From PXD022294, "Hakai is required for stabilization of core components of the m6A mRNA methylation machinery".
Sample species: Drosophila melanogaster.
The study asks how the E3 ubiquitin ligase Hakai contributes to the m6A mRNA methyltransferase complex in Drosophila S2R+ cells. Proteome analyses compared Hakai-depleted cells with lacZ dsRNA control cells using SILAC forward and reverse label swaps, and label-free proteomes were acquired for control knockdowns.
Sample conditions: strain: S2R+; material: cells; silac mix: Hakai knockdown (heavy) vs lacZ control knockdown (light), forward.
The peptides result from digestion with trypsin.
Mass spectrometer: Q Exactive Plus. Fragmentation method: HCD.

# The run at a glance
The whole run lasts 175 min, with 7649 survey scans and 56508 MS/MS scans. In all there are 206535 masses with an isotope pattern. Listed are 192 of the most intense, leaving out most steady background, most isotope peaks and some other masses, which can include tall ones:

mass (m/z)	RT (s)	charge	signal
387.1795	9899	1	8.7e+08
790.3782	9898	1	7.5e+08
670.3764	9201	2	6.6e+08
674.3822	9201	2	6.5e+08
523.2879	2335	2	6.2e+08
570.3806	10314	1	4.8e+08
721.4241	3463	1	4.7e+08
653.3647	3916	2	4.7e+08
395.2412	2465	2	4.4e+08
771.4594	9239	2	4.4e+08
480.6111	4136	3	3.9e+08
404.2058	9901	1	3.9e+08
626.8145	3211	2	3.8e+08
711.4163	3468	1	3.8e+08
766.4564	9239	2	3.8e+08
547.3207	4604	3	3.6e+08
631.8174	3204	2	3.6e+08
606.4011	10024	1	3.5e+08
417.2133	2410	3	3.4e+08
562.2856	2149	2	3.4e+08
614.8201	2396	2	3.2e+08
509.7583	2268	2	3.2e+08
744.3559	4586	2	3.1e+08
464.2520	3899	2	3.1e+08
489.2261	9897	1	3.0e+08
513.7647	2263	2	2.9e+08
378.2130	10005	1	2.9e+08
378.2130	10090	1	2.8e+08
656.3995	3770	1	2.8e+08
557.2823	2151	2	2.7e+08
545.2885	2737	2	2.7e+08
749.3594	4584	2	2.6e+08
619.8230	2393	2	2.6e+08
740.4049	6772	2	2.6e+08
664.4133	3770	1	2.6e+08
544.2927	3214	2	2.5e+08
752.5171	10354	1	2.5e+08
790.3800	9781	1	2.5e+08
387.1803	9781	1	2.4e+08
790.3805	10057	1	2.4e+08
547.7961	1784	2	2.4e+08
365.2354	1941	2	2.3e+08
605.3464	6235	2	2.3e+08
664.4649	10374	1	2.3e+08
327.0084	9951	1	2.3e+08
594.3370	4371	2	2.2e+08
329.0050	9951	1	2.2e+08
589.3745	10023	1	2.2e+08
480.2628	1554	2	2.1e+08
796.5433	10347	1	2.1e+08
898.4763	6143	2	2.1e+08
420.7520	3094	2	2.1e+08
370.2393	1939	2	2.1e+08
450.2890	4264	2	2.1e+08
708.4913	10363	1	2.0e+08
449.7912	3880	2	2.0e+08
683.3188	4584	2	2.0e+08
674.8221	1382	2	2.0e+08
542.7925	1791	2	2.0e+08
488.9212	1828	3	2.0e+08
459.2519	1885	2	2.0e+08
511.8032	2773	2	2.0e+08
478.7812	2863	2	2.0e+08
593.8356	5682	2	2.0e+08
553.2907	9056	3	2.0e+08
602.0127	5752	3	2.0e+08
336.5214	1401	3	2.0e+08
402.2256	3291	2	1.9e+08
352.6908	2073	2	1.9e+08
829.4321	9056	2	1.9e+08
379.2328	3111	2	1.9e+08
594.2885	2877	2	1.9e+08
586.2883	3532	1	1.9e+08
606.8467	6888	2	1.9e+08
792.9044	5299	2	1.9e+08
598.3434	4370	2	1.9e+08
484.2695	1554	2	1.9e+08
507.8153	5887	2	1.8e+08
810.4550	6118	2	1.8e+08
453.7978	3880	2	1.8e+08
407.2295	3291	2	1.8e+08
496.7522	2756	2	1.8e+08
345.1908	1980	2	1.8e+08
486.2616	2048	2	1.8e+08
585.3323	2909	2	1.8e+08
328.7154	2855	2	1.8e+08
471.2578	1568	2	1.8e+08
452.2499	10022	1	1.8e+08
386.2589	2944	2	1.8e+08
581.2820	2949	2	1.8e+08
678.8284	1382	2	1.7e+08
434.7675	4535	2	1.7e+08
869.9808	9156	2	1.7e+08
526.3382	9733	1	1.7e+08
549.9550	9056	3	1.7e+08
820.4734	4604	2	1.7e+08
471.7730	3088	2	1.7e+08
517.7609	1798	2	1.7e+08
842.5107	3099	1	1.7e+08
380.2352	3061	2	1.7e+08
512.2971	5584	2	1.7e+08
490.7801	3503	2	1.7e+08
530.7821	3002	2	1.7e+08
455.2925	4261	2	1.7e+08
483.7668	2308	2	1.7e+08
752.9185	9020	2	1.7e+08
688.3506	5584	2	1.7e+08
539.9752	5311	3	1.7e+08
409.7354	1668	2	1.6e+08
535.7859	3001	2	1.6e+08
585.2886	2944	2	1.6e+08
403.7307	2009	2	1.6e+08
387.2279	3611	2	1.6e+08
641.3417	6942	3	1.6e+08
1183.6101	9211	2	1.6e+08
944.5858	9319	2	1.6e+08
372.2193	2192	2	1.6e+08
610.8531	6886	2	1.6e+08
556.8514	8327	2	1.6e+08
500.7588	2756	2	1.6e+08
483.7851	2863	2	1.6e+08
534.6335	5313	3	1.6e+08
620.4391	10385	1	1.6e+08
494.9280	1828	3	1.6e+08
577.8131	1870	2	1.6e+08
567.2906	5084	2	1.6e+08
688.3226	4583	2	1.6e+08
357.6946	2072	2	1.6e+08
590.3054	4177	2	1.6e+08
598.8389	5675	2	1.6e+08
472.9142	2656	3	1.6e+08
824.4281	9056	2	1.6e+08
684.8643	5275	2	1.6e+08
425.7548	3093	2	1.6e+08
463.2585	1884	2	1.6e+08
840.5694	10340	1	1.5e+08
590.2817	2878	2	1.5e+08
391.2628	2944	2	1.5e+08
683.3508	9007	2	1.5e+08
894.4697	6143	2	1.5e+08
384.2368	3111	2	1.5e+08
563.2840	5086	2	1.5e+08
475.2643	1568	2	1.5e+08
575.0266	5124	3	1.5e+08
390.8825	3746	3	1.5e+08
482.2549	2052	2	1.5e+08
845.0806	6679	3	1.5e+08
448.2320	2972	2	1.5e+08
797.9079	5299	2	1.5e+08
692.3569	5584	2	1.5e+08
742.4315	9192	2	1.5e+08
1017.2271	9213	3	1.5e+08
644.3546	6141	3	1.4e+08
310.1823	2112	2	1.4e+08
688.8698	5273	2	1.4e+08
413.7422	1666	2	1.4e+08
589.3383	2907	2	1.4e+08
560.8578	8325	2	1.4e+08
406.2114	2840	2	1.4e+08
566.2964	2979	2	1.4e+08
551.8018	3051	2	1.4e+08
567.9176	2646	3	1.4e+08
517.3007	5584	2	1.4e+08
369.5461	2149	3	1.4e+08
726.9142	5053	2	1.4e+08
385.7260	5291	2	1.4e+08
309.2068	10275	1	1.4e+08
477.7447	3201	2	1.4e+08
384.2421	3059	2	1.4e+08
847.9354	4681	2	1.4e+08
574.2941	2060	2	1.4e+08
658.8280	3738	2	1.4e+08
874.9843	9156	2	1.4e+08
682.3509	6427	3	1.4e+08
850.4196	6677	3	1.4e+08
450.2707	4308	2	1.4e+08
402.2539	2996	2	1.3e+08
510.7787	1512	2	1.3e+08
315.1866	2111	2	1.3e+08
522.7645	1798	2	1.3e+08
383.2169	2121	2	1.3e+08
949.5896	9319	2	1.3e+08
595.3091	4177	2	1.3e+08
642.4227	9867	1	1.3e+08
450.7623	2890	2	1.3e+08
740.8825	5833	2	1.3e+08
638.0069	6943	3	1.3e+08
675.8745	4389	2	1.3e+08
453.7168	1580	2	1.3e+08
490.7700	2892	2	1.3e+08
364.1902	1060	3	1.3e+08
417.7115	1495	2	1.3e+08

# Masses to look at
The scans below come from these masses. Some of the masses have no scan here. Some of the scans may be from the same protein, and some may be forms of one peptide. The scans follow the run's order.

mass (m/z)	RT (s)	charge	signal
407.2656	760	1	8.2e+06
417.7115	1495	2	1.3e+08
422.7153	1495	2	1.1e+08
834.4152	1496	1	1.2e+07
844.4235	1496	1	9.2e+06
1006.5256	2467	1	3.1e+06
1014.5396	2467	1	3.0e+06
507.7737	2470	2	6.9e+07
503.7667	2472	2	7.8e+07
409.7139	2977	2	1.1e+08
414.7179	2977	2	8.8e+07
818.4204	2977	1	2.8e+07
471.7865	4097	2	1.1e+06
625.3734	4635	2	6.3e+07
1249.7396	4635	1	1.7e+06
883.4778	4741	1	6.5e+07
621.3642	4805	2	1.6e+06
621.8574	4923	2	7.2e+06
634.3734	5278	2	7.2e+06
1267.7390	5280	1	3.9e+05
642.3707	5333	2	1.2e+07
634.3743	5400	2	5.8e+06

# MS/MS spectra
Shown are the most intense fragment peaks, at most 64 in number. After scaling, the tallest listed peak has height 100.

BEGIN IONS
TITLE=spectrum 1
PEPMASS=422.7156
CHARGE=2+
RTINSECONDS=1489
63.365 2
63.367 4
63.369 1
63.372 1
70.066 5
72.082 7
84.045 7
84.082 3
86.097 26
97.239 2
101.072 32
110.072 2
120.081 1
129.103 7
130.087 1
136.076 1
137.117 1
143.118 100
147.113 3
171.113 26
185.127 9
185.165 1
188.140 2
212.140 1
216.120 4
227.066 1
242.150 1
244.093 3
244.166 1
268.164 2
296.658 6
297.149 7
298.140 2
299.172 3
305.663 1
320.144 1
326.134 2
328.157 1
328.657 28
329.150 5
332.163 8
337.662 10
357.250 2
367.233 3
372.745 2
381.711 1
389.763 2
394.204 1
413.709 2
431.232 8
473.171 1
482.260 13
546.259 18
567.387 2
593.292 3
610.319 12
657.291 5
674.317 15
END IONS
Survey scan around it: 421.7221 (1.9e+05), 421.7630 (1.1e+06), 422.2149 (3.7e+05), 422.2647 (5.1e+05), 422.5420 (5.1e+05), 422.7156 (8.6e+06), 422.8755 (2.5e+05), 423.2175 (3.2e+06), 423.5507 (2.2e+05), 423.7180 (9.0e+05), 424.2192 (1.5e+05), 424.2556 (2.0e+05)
Proposed peptides:
  GLQDVM(ox)R(+10): 99%
What each peak is:
| m/z | ion |
|---|---|
| 185.127 | y1+ |
| 332.163 | y2+ |
| 431.232 | y3+ |
| 546.259 | y4+ |
| 674.317 | y5+ |
| 337.662 | y5++ |
| 394.204 | y6++ |
| 171.113 | b2+ |
| 299.172 | b3+ |
| 268.164 | y2-CH4SO+ |
| 367.233 | y3-CH4SO+ |
| 482.260 | y4-CH4SO+ |
| 610.319 | y5-CH4SO+ |
| 657.291 | y5-NH3+ |
| 305.663 | y5-CH4SO++ |
| 328.657 | y5-H2O++ |
| 329.150 | y5-NH3++ |
| 143.118 | a2+ |
| 413.709 | parent-H2O++ |
| 242.150 | LQ internal |
| 244.093 | QD internal |
| 72.082 | imm(V) |
| 84.045 | imm(Q-NH3) |
| 86.097 | imm(L/I) |
| 101.072 | imm(Q) |

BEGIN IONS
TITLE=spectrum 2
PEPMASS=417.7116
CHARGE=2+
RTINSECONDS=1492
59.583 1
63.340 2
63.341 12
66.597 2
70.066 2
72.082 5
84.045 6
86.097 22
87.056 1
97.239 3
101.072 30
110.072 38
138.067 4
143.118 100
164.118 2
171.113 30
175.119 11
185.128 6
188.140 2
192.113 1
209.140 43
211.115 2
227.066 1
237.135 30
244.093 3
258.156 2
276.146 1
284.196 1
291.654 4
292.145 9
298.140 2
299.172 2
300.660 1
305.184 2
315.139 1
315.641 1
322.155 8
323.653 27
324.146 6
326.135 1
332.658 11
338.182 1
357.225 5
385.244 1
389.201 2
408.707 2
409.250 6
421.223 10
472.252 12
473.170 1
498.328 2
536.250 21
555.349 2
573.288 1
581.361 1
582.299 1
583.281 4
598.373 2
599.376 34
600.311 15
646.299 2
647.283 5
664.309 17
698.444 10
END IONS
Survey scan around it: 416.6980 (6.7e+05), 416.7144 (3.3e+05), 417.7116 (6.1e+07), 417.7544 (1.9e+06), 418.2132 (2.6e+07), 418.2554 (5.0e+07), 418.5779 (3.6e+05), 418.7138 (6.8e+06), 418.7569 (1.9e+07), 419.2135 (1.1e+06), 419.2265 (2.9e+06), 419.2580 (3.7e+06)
Compared with scan 1, the neutral mass is about 10.01 Da lighter. Shared peaks include that scan's b2+ and b3+. Shifted by that mass: scan 1's y1+ to 175.119, y2+ to 322.155, y3+ to 421.223, y4+ to 536.250, y5+ to 664.309.
Proposed peptides:
  GLQDVM(ox)R: 99%
What each peak is:
| m/z | ion |
|---|---|
| 175.119 | y1+ |
| 322.155 | y2+ |
| 421.223 | y3+ |
| 536.250 | y4+ |
| 664.309 | y5+ |
| 332.658 | y5++ |
| 389.201 | y6++ |
| 171.113 | b2+ |
| 299.172 | b3+ |
| 258.156 | y2-CH4SO+ |
| 357.225 | y3-CH4SO+ |
| 472.252 | y4-CH4SO+ |
| 600.311 | y5-CH4SO+ |
| 646.299 | y5-H2O+ |
| 647.283 | y5-NH3+ |
| 300.660 | y5-CH4SO++ |
| 323.653 | y5-H2O++ |
| 324.146 | y5-NH3++ |
| 143.118 | a2+ |
| 408.707 | parent-H2O++ |
| 244.093 | QD internal |
| 72.082 | imm(V) |
| 84.045 | imm(Q-NH3) |
| 86.097 | imm(L/I) |
| 101.072 | imm(Q) |

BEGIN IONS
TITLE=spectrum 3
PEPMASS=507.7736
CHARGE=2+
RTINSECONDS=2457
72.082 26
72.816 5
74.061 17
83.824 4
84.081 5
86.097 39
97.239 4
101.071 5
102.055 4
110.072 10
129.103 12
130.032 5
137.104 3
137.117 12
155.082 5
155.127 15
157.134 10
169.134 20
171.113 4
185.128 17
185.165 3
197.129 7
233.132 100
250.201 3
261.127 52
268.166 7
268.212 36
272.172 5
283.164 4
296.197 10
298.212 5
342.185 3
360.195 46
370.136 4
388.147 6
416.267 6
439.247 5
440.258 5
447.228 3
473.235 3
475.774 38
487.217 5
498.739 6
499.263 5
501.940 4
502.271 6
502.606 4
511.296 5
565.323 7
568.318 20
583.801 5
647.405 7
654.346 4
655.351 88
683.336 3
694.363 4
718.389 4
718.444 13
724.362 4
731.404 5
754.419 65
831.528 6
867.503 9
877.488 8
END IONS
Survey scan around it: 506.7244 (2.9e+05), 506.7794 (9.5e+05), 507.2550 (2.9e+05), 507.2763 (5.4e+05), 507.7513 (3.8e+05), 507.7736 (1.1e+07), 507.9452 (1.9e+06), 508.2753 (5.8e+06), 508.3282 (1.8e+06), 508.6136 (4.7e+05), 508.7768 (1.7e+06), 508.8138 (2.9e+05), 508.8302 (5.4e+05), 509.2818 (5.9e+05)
Proposed peptides:
  M(ox)LVSGAGDIK(+8): 99%
What each peak is:
| m/z | ion |
|---|---|
| 155.127 | y1+ |
| 268.212 | y2+ |
| 440.258 | y4+ |
| 511.296 | y5+ |
| 568.318 | y6+ |
| 655.351 | y7+ |
| 754.419 | y8+ |
| 867.503 | y9+ |
| 261.127 | b2+ |
| 360.195 | b3+ |
| 447.228 | b4+ |
| 137.117 | y1-H2O+ |
| 250.201 | y2-H2O+ |
| 197.129 | b2-CH4SO+ |
| 296.197 | b3-CH4SO+ |
| 342.185 | b3-H2O+ |
| 683.336 | b8-CH4SO+ |
| 233.132 | a2+ |
| 475.774 | parent-CH4SO++ |
| 499.263 | parent-NH3++ |
| 72.082 | imm(V) |
| 86.097 | imm(L/I) |

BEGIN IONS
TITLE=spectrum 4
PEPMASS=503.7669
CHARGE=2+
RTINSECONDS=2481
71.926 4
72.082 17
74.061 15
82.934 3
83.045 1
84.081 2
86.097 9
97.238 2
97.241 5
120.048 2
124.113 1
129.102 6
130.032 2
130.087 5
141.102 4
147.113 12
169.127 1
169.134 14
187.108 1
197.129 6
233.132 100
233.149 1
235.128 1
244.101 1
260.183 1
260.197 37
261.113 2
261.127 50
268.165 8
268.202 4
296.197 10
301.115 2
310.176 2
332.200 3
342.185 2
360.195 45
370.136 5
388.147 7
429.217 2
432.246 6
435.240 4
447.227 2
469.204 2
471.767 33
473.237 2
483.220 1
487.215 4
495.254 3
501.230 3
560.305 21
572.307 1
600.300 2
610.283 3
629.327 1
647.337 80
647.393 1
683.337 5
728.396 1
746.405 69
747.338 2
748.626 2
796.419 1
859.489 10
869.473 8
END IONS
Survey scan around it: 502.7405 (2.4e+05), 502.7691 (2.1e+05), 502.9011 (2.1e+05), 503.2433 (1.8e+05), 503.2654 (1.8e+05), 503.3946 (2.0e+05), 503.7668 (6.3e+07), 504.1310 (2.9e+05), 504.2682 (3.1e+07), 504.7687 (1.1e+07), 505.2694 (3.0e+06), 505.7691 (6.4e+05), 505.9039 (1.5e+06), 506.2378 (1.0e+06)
Against scan 3, this peptide measures about 8.01 Da lighter. Shared peaks include that scan's b2+, b3+ and b4+. Shifted by that mass: that scan's y1+ to 147.113, y2+ to 260.197, y4+ to 432.246, y6+ to 560.305, y7+ to 647.337.
Proposed peptides:
  M(ox)LVSGAGDIK: 99%
What each peak is:
| m/z | ion |
|---|---|
| 147.113 | y1+ |
| 260.197 | y2+ |
| 432.246 | y4+ |
| 560.305 | y6+ |
| 647.337 | y7+ |
| 746.405 | y8+ |
| 859.489 | y9+ |
| 261.127 | b2+ |
| 360.195 | b3+ |
| 447.227 | b4+ |
| 747.338 | b8+ |
| 129.102 | y1-H2O+ |
| 130.087 | y1-NH3+ |
| 629.327 | y7-H2O+ |
| 728.396 | y8-H2O+ |
| 197.129 | b2-CH4SO+ |
| 296.197 | b3-CH4SO+ |
| 342.185 | b3-H2O+ |
| 429.217 | b4-H2O+ |
| 683.337 | b8-CH4SO+ |
| 796.419 | b9-CH4SO+ |
| 120.048 | a1+ |
| 233.132 | a2+ |
| 332.200 | a3+ |
| 471.767 | parent-CH4SO++ |
| 495.254 | parent-NH3++ |
| 187.108 | VS internal |
| 301.115 | GAGD internal |
| 72.082 | imm(V) |
| 84.081 | imm(K-NH3) |
| 86.097 | imm(L/I) |

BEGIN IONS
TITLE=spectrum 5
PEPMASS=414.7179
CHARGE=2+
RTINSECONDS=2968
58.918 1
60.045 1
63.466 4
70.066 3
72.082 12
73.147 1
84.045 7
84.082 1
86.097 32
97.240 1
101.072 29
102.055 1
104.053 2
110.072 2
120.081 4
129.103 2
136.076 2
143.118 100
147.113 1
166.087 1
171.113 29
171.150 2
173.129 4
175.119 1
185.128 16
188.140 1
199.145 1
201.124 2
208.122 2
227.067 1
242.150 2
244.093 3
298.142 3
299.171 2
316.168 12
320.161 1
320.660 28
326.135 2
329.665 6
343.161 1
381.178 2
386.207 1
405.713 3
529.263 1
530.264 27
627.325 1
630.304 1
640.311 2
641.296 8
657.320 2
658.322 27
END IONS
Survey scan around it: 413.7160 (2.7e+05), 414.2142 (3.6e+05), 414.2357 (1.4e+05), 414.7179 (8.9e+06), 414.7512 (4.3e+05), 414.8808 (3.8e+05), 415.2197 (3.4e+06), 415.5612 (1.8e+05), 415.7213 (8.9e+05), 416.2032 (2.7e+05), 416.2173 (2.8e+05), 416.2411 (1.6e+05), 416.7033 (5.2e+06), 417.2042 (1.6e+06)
Compared with scan 1, this peptide measures about 16.00 Da lighter. Shared peaks include that scan's b2+, b3+ and y1+. Moved by the same mass, divided by the ion's charge: that scan's y2+ to 316.168, y4+ to 530.264, y5+ to 658.322, y5++ to 329.665, y6++ to 386.207.
Proposed peptides:
  GLQDVMR(+10): 98%
What each peak is:
| m/z | ion |
|---|---|
| 185.128 | y1+ |
| 316.168 | y2+ |
| 530.264 | y4+ |
| 658.322 | y5+ |
| 329.665 | y5++ |
| 386.207 | y6++ |
| 171.113 | b2+ |
| 299.171 | b3+ |
| 640.311 | y5-H2O+ |
| 641.296 | y5-NH3+ |
| 320.660 | y5-H2O++ |
| 143.118 | a2+ |
| 405.713 | parent-H2O++ |
| 242.150 | LQ internal |
| 244.093 | QD internal |
| 343.161 | QDV internal |
| 72.082 | imm(V) |
| 84.045 | imm(Q-NH3) |
| 86.097 | imm(L/I) |
| 101.072 | imm(Q) |
| 104.053 | imm(M) |

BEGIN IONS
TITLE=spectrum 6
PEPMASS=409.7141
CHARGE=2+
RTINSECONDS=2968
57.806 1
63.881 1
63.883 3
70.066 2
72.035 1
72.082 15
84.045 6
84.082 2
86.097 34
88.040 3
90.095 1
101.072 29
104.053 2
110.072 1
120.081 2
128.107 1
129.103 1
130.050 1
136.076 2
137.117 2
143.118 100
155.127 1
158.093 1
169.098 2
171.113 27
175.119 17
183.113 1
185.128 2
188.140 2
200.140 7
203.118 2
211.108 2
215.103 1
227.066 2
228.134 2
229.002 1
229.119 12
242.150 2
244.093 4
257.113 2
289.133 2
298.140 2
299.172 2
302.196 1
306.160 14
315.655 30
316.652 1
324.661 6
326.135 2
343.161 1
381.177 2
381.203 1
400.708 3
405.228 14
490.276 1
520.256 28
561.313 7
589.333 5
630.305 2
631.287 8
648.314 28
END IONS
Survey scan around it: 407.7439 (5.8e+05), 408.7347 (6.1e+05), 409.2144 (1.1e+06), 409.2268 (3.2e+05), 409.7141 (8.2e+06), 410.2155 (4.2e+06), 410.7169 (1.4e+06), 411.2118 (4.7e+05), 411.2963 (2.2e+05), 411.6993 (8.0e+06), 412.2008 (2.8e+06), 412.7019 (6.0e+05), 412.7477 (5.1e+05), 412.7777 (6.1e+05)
Against scan 5, the neutral mass is about 10.01 Da lighter. Shared peaks include scan 5's b2+ and b3+. Moved by the same mass, divided by the ion's charge: that scan's y1+ to 175.119, y2+ to 306.160, y4+ to 520.256, y5+ to 648.314, y5++ to 324.661.
Proposed peptides:
  GLQDVMR: 99%
What each peak is:
| m/z | ion |
|---|---|
| 175.119 | y1+ |
| 306.160 | y2+ |
| 405.228 | y3+ |
| 520.256 | y4+ |
| 648.314 | y5+ |
| 324.661 | y5++ |
| 381.203 | y6++ |
| 171.113 | b2+ |
| 299.172 | b3+ |
| 158.093 | y1-NH3+ |
| 289.133 | y2-NH3+ |
| 630.305 | y5-H2O+ |
| 631.287 | y5-NH3+ |
| 315.655 | y5-H2O++ |
| 143.118 | a2+ |
| 400.708 | parent-H2O++ |
| 215.103 | DV internal |
| 242.150 | LQ internal |
| 244.093 | QD internal |
| 343.161 | QDV internal |
| 72.082 | imm(V) |
| 84.045 | imm(Q-NH3) |
| 86.097 | imm(L/I) |
| 88.040 | imm(D) |
| 101.072 | imm(Q) |
| 104.053 | imm(M) |

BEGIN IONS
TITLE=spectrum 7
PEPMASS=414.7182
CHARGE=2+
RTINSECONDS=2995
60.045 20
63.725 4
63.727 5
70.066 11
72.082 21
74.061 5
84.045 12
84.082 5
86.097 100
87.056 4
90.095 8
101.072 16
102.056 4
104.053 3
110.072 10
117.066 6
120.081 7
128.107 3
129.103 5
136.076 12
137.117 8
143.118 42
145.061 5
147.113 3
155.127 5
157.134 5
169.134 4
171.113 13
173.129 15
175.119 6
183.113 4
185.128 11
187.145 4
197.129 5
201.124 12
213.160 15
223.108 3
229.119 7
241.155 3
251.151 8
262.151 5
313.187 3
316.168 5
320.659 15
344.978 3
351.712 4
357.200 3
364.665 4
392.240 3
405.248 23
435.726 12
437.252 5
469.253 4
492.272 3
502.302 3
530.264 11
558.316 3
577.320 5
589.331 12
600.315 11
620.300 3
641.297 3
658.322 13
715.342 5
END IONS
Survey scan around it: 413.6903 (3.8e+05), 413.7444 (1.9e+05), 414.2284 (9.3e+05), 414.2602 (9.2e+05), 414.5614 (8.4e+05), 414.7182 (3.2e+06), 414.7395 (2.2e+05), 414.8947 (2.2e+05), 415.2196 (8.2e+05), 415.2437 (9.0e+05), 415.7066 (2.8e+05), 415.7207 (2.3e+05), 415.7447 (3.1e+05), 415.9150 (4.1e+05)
Same precursor as scan 5 and at about the same time. The peaks in common include that scan's b2+, y1+, y2+, y4+ and y5+.
Proposed peptides:
  GLQDVMR(+10): 95%
What each peak is:
| m/z | ion |
|---|---|
| 185.128 | y1+ |
| 316.168 | y2+ |
| 530.264 | y4+ |
| 658.322 | y5+ |
| 171.113 | b2+ |
| 641.297 | y5-NH3+ |
| 320.659 | y5-H2O++ |
| 143.118 | a2+ |
| 72.082 | imm(V) |
| 84.045 | imm(Q-NH3) |
| 86.097 | imm(L/I) |
| 101.072 | imm(Q) |
| 104.053 | imm(M) |

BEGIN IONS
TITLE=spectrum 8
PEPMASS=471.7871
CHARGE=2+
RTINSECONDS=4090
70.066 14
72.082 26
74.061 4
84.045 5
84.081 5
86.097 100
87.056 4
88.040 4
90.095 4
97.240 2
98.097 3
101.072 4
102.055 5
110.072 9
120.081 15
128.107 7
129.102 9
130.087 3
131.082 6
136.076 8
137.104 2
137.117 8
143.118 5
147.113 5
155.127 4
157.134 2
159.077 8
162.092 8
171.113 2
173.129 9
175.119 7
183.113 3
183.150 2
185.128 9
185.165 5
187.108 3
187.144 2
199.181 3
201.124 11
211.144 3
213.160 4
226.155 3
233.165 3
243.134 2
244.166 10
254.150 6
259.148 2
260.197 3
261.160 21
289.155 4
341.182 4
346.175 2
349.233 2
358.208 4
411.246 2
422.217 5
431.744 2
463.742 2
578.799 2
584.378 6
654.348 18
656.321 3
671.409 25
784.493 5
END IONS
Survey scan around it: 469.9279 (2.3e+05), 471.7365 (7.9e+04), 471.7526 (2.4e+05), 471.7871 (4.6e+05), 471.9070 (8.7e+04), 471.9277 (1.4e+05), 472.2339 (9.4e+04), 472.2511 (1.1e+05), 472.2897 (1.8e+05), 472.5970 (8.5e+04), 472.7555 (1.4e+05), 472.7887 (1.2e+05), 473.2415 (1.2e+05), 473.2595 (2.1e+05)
Proposed peptides:
  ASISLLNPK: 99%
What each peak is:
| m/z | ion |
|---|---|
| 147.113 | y1+ |
| 244.166 | y2+ |
| 358.208 | y3+ |
| 584.378 | y5+ |
| 671.409 | y6+ |
| 784.493 | y7+ |
| 159.077 | b2+ |
| 129.102 | y1-H2O+ |
| 130.087 | y1-NH3+ |
| 226.155 | y2-H2O+ |
| 254.150 | b3-H2O+ |
| 341.182 | b4-H2O+ |
| 131.082 | a2+ |
| 173.129 | SI-CO internal |
| 183.113 | SI-H2O internal |
| 201.124 | SI internal |
| 70.066 | imm(P) |
| 84.081 | imm(K-NH3) |
| 86.097 | imm(L/I) |
| 87.056 | imm(N) |

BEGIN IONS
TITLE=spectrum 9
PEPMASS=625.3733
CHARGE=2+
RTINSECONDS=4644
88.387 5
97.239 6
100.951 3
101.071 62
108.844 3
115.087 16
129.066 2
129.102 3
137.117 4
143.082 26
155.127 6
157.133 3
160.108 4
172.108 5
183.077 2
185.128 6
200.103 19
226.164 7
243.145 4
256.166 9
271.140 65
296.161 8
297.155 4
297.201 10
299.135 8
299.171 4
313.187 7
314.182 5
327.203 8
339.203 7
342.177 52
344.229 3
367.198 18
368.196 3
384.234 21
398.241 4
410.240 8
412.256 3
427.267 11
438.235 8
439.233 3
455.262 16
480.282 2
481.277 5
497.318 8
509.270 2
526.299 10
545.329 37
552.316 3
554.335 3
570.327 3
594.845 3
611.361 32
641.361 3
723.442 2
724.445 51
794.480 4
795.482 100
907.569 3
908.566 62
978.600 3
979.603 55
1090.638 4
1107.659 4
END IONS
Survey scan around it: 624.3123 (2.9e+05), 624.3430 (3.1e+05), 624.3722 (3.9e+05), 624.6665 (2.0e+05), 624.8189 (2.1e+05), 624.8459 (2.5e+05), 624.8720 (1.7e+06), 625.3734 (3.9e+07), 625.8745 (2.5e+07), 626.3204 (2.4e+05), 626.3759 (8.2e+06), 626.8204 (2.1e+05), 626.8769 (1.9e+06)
Proposed peptides:
  AAQALAINISAAK(+8): 99%
What each peak is:
| m/z | ion |
|---|---|
| 155.127 | y1+ |
| 226.164 | y2+ |
| 297.201 | y3+ |
| 384.234 | y4+ |
| 497.318 | y5+ |
| 611.361 | y6+ |
| 724.445 | y7+ |
| 795.482 | y8+ |
| 398.241 | y8++ |
| 908.566 | y9+ |
| 979.603 | y10+ |
| 1107.659 | y11+ |
| 554.335 | y11++ |
| 143.082 | b2+ |
| 271.140 | b3+ |
| 342.177 | b4+ |
| 455.262 | b5+ |
| 526.299 | b6+ |
| 137.117 | y1-H2O+ |
| 1090.638 | y11-NH3+ |
| 545.329 | y11-H2O++ |
| 438.235 | b5-NH3+ |
| 509.270 | b6-NH3+ |
| 115.087 | a2+ |
| 243.145 | a3+ |
| 314.182 | a4+ |
| 427.267 | a5+ |
| 157.133 | AL-CO internal |
| 172.108 | AQ-CO internal |
| 185.128 | AL internal |
| 200.103 | AQ internal |
| 256.166 | ALA internal |
| 299.171 | AIN internal |
| 313.187 | QAL internal |
| 412.256 | LAIN internal |
| 101.071 | imm(Q) |

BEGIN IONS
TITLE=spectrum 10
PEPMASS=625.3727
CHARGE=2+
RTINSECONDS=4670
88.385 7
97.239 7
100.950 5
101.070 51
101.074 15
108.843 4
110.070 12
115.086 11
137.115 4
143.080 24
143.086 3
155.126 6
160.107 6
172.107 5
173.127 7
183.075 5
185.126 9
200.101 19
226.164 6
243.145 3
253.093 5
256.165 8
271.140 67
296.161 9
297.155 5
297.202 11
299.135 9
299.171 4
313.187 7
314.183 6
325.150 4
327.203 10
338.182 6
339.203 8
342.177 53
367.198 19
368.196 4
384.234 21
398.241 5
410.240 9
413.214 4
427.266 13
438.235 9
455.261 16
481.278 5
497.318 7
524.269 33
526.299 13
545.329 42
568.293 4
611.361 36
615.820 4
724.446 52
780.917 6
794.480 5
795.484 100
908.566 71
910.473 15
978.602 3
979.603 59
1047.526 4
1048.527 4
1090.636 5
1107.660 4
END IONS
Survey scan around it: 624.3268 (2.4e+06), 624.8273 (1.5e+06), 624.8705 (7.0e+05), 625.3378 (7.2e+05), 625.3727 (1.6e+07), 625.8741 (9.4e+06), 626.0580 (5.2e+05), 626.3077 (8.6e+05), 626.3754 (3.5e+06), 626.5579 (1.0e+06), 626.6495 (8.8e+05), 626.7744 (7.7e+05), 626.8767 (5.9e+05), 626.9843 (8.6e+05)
Same precursor as scan 9 and at about the same time. The peaks in common include scan 9's y5+, y6+, y7+, y8+, y8++, y9+, y10+ and y11+.
Proposed peptides:
  AAQALAINISAAK(+8): 99%
What each peak is:
| m/z | ion |
|---|---|
| 155.126 | y1+ |
| 226.164 | y2+ |
| 297.202 | y3+ |
| 384.234 | y4+ |
| 497.318 | y5+ |
| 611.361 | y6+ |
| 724.446 | y7+ |
| 795.484 | y8+ |
| 398.241 | y8++ |
| 908.566 | y9+ |
| 979.603 | y10+ |
| 1107.660 | y11+ |
| 143.080 | b2+ |
| 271.140 | b3+ |
| 342.177 | b4+ |
| 455.261 | b5+ |
| 526.299 | b6+ |
| 137.115 | y1-H2O+ |
| 1090.636 | y11-NH3+ |
| 545.329 | y11-H2O++ |
| 325.150 | b4-NH3+ |
| 438.235 | b5-NH3+ |
| 115.086 | a2+ |
| 243.145 | a3+ |
| 314.183 | a4+ |
| 427.266 | a5+ |
| 172.107 | AQ-CO internal |
| 200.101 | AQ internal |
| 256.165 | ALA internal |
| 299.171 | AIN internal |
| 313.187 | QAL internal |
| 101.070 | imm(Q) |

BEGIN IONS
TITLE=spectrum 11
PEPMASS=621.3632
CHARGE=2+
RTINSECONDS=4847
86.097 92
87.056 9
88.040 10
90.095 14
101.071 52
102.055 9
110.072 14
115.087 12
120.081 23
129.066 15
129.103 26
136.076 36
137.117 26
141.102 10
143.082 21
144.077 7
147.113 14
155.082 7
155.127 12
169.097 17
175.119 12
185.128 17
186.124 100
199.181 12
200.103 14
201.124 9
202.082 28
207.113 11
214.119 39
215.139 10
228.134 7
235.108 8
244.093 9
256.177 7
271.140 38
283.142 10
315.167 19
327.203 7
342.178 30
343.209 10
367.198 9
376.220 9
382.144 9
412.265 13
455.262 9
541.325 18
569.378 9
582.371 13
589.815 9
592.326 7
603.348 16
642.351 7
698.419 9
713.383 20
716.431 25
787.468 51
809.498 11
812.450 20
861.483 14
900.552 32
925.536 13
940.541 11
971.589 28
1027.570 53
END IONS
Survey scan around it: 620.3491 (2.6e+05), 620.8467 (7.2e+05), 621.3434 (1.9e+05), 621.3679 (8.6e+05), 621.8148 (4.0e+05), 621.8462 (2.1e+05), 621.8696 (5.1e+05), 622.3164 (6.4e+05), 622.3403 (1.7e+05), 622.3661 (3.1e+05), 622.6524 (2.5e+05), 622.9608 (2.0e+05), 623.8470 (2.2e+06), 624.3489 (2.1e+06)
Compared with scan 10, this peptide measures about 8.02 Da lighter. The peaks in common include that scan's b2+, b3+, b4+ and b5+. Shifted by that mass: that scan's y4+ to 376.220, y6+ to 603.348, y7+ to 716.431, y8+ to 787.468, y9+ to 900.552.
Proposed peptides:
  AAQALAINISAAK: 99%
What each peak is:
| m/z | ion |
|---|---|
| 147.113 | y1+ |
| 376.220 | y4+ |
| 603.348 | y6+ |
| 716.431 | y7+ |
| 787.468 | y8+ |
| 900.552 | y9+ |
| 971.589 | y10+ |
| 143.082 | b2+ |
| 271.140 | b3+ |
| 342.178 | b4+ |
| 455.262 | b5+ |
| 129.103 | y1-H2O+ |
| 201.124 | y2-NH3+ |
| 698.419 | y7-H2O+ |
| 541.325 | y11-H2O++ |
| 115.087 | a2+ |
| 315.167 | NIS internal |
| 86.097 | imm(L/I) |
| 87.056 | imm(N) |
| 101.071 | imm(Q) |
Probably mixed in: YAM(ox)YELIAPR/2 at m/z 621.81, with y1+ 175.119, b2+ 235.108, y3+ 343.209, b3+ 382.144, y5+ 569.378, y7+ 861.483

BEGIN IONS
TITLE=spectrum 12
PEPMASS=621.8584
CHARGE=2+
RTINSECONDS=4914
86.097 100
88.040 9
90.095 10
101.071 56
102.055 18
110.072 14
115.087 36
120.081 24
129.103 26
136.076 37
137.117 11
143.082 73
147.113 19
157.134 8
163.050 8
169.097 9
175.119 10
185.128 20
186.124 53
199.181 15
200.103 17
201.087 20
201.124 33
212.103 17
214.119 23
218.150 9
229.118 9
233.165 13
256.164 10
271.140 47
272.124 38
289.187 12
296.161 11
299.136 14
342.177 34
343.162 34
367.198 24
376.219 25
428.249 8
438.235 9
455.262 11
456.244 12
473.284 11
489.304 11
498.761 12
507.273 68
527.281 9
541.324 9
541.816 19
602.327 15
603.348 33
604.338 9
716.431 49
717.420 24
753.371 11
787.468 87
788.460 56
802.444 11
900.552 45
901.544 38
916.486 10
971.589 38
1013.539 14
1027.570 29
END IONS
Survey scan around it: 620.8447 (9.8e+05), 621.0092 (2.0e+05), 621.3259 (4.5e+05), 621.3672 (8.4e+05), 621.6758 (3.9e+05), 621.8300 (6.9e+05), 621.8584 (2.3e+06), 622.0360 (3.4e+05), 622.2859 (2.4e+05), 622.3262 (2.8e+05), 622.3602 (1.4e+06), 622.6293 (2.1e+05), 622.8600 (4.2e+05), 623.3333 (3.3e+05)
Relative to scan 11, this peptide measures about 0.99 Da heavier. Shared peaks include scan 11's b2+, y1+, y4+, y6+, y7+, y8+, y9+ and y10+. Shifted by that mass: scan 11's b3+ to 272.124, b4+ to 343.162, b5+ to 456.244.
Proposed peptides:
  AAQ(deam)ALAINISAAK: 99%
What each peak is:
| m/z | ion |
|---|---|
| 147.113 | y1+ |
| 218.150 | y2+ |
| 289.187 | y3+ |
| 376.219 | y4+ |
| 489.304 | y5+ |
| 603.348 | y6+ |
| 716.431 | y7+ |
| 787.468 | y8+ |
| 900.552 | y9+ |
| 971.589 | y10+ |
| 143.082 | b2+ |
| 272.124 | b3+ |
| 343.162 | b4+ |
| 456.244 | b5+ |
| 527.281 | b6+ |
| 129.103 | y1-H2O+ |
| 201.124 | y2-NH3+ |
| 541.816 | y11-H2O++ |
| 438.235 | b5-H2O+ |
| 115.087 | a2+ |
| 428.249 | a5+ |
| 157.134 | AL-CO internal |
| 185.128 | AL internal |
| 201.087 | AQ(deam) internal |
| 256.164 | ALA internal |
| 86.097 | imm(L/I) |

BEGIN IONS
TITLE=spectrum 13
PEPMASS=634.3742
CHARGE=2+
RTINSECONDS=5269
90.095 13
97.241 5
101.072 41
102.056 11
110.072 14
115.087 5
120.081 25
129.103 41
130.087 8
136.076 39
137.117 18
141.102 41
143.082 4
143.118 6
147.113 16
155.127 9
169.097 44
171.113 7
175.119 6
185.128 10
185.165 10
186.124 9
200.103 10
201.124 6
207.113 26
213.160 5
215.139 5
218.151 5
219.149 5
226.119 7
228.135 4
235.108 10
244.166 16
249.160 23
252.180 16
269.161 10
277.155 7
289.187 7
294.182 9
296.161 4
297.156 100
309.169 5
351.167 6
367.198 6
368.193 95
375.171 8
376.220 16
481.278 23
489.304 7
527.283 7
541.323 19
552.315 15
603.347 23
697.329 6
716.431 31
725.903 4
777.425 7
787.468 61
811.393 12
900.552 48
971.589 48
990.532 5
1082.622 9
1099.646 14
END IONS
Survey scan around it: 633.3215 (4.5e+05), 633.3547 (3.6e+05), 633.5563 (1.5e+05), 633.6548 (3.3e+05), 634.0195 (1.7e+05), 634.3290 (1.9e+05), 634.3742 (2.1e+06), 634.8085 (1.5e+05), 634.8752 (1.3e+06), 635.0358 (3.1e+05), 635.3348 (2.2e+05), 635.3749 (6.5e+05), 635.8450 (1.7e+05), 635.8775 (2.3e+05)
Compared with scan 11, this peptide measures about 26.02 Da heavier. The peaks in common include that scan's y1+, y4+, y6+, y7+, y8+, y9+ and y10+. Shifted by that mass: that scan's b2+ to 169.097, b3+ to 297.156, b4+ to 368.193, b5+ to 481.278.
Proposed peptides:
  (+26)-AAQALAINISAAK: 85%
What each peak is:
| m/z | ion |
|---|---|
| 147.113 | y1+ |
| 218.151 | y2+ |
| 289.187 | y3+ |
| 376.220 | y4+ |
| 489.304 | y5+ |
| 603.347 | y6+ |
| 716.431 | y7+ |
| 787.468 | y8+ |
| 900.552 | y9+ |
| 971.589 | y10+ |
| 1099.646 | y11+ |
| 169.097 | b2+ |
| 297.156 | b3+ |
| 368.193 | b4+ |
| 481.278 | b5+ |
| 552.315 | b6+ |
| 129.103 | y1-H2O+ |
| 130.087 | y1-NH3+ |
| 201.124 | y2-NH3+ |
| 1082.622 | y11-NH3+ |
| 541.323 | y11-H2O++ |
| 351.167 | b4-NH3+ |
| 141.102 | a2+ |
| 269.161 | a3+ |
| 115.087 | AA-CO internal |
| 143.082 | AA internal |
| 185.128 | AL internal |
| 200.103 | AQ internal |
| 228.135 | IN internal |
| 101.072 | imm(Q) |

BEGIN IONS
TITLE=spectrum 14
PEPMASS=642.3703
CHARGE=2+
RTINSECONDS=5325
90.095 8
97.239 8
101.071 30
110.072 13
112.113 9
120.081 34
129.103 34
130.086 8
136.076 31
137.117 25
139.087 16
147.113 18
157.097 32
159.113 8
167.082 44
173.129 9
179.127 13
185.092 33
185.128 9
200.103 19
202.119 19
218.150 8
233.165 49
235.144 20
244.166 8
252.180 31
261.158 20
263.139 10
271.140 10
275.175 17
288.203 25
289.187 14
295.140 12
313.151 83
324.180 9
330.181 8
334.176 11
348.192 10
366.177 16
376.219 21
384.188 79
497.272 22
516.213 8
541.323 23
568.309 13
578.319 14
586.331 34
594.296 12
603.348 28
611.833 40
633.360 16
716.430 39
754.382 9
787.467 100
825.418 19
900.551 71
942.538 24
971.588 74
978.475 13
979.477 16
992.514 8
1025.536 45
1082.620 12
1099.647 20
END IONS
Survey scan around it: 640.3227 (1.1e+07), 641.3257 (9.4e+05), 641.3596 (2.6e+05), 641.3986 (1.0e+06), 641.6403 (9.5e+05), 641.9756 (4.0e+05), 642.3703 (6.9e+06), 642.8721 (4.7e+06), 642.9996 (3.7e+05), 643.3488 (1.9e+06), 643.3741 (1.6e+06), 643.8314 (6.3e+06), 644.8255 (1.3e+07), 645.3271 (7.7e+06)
Compared with scan 11, this peptide measures about 42.01 Da heavier. Recurring here: that scan's y1+, y4+, y6+, y7+, y8+, y9+ and y10+. Shifted by that mass: scan 11's b2+ to 185.092, b3+ to 313.151, b4+ to 384.188, b5+ to 497.272.
Proposed peptides:
  (ac)-AAQALAINISAAK: 80%
What each peak is:
| m/z | ion |
|---|---|
| 147.113 | y1+ |
| 218.150 | y2+ |
| 289.187 | y3+ |
| 376.219 | y4+ |
| 603.348 | y6+ |
| 716.430 | y7+ |
| 787.467 | y8+ |
| 900.551 | y9+ |
| 971.588 | y10+ |
| 1099.647 | y11+ |
| 185.092 | b2+ |
| 313.151 | b3+ |
| 384.188 | b4+ |
| 497.272 | b5+ |
| 568.309 | b6+ |
| 129.103 | y1-H2O+ |
| 130.086 | y1-NH3+ |
| 1082.620 | y11-NH3+ |
| 541.323 | y11-H2O++ |
| 167.082 | b2-H2O+ |
| 295.140 | b3-H2O+ |
| 366.177 | b4-H2O+ |
| 157.097 | a2+ |
| 633.360 | parent-H2O++ |
| 185.128 | AL internal |
| 200.103 | AQ internal |
| 271.140 | AQA internal |
| 101.071 | imm(Q) |

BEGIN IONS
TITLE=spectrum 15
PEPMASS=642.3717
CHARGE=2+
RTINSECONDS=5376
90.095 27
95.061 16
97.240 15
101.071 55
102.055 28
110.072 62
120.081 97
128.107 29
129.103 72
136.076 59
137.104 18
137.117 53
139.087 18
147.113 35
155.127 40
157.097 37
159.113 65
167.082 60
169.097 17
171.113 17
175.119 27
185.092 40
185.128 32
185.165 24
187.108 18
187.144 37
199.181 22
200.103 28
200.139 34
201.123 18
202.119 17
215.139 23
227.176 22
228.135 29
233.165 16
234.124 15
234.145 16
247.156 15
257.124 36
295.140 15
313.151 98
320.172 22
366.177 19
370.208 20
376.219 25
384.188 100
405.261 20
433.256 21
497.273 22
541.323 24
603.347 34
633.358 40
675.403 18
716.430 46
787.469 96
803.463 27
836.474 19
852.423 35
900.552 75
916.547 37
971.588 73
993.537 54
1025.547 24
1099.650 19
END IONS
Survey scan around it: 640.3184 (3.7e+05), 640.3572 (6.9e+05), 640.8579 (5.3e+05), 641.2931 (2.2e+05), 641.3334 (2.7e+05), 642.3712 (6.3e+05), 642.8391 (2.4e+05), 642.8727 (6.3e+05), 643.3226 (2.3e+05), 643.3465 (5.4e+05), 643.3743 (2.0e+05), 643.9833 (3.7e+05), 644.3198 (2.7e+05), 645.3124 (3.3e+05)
Against scan 11, this peptide measures about 42.02 Da heavier. Recurring here: scan 11's y1+, y4+, y6+, y7+, y8+, y9+ and y10+. Moved by the same mass: that scan's b2+ to 185.092, b3+ to 313.151, b4+ to 384.188, b5+ to 497.273.
Proposed peptides:
  (ac)-AAQALAINISAAK: 80%
What each peak is:
| m/z | ion |
|---|---|
| 147.113 | y1+ |
| 376.219 | y4+ |
| 603.347 | y6+ |
| 716.430 | y7+ |
| 787.469 | y8+ |
| 900.552 | y9+ |
| 971.588 | y10+ |
| 1099.650 | y11+ |
| 185.092 | b2+ |
| 313.151 | b3+ |
| 384.188 | b4+ |
| 497.273 | b5+ |
| 129.103 | y1-H2O+ |
| 200.139 | y2-H2O+ |
| 201.123 | y2-NH3+ |
| 541.323 | y11-H2O++ |
| 167.082 | b2-H2O+ |
| 295.140 | b3-H2O+ |
| 366.177 | b4-H2O+ |
| 157.097 | a2+ |
| 101.071 | imm(Q) |

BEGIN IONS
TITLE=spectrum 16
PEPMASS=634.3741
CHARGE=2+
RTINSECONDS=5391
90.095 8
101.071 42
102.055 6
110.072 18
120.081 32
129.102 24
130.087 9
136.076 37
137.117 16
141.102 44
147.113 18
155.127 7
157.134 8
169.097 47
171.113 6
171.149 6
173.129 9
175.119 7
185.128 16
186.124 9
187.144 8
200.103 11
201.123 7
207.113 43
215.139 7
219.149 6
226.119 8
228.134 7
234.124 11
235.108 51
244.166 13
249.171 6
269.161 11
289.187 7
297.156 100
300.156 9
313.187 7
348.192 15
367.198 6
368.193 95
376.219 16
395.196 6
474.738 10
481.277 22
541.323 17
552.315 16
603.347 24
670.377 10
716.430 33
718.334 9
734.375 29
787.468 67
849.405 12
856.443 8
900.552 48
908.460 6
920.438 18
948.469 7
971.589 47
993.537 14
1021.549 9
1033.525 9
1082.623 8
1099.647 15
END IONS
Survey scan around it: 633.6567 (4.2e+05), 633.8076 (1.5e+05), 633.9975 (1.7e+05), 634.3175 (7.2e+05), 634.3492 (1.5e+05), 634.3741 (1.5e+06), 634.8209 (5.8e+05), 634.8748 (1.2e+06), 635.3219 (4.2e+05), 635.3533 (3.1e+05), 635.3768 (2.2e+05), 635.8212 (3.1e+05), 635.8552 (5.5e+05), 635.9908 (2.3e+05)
The same precursor as scan 13, but 2 min later. Shared peaks include scan 13's y3+, y4+, y6+, y7+, y8+, y9+, y10+ and y11+.
Proposed peptides:
  (+26)-AAQALAINISAAK: 90%
What each peak is:
| m/z | ion |
|---|---|
| 147.113 | y1+ |
| 289.187 | y3+ |
| 376.219 | y4+ |
| 603.347 | y6+ |
| 716.430 | y7+ |
| 787.468 | y8+ |
| 900.552 | y9+ |
| 971.589 | y10+ |
| 1099.647 | y11+ |
| 169.097 | b2+ |
| 297.156 | b3+ |
| 368.193 | b4+ |
| 481.277 | b5+ |
| 552.315 | b6+ |
| 129.102 | y1-H2O+ |
| 130.087 | y1-NH3+ |
| 201.123 | y2-NH3+ |
| 1082.623 | y11-NH3+ |
| 541.323 | y11-H2O++ |
| 141.102 | a2+ |
| 269.161 | a3+ |
| 157.134 | AL-CO internal |
| 185.128 | AL internal |
| 200.103 | AQ internal |
| 228.134 | IN internal |
| 313.187 | QAL internal |
| 101.071 | imm(Q) |

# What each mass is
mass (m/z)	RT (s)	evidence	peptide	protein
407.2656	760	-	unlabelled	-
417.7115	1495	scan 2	GLQDVM(ox)R	CCT6
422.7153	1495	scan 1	GLQDVM(ox)R(+10)	CCT6
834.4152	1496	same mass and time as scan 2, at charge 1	GLQDVM(ox)R	CCT6
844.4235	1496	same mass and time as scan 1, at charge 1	GLQDVM(ox)R(+10)	CCT6
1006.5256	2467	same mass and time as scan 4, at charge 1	M(ox)LVSGAGDIK	CCT6
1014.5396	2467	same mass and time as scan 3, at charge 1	M(ox)LVSGAGDIK(+8)	CCT6
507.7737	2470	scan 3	M(ox)LVSGAGDIK(+8)	CCT6
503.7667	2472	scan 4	M(ox)LVSGAGDIK	CCT6
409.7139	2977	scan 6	GLQDVMR	CCT6
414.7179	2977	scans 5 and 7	GLQDVMR(+10)	CCT6
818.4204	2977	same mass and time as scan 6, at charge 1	GLQDVMR	CCT6
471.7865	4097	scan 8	ASISLLNPK	CCT6
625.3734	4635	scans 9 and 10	AAQALAINISAAK(+8)	CCT6
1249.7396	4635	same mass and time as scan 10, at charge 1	AAQALAINISAAK(+8)	CCT6
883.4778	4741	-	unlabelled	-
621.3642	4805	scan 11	AAQALAINISAAK	CCT6
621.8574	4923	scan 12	AAQ(deam)ALAINISAAK	CCT6
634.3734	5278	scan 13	(+26)-AAQALAINISAAK	CCT6
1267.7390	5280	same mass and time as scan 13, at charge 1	(+26)-AAQALAINISAAK	CCT6
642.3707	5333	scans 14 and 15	(ac)-AAQALAINISAAK (uncertain)	CCT6, if the peptide is right
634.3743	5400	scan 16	(+26)-AAQALAINISAAK	CCT6

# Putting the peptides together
- Scans 1, 2, 3, 4, 5, 6, 7, 8, 9, 10, 11, 12, 13 and 16: 4 peptides of Chaperonin containing TCP1 subunit 6 (CCT6, Q9VXQ5). These scans cover residues 2-10, 16-35 and 46-55 of its 533 residues. Scans 14 and 15 may belong here too.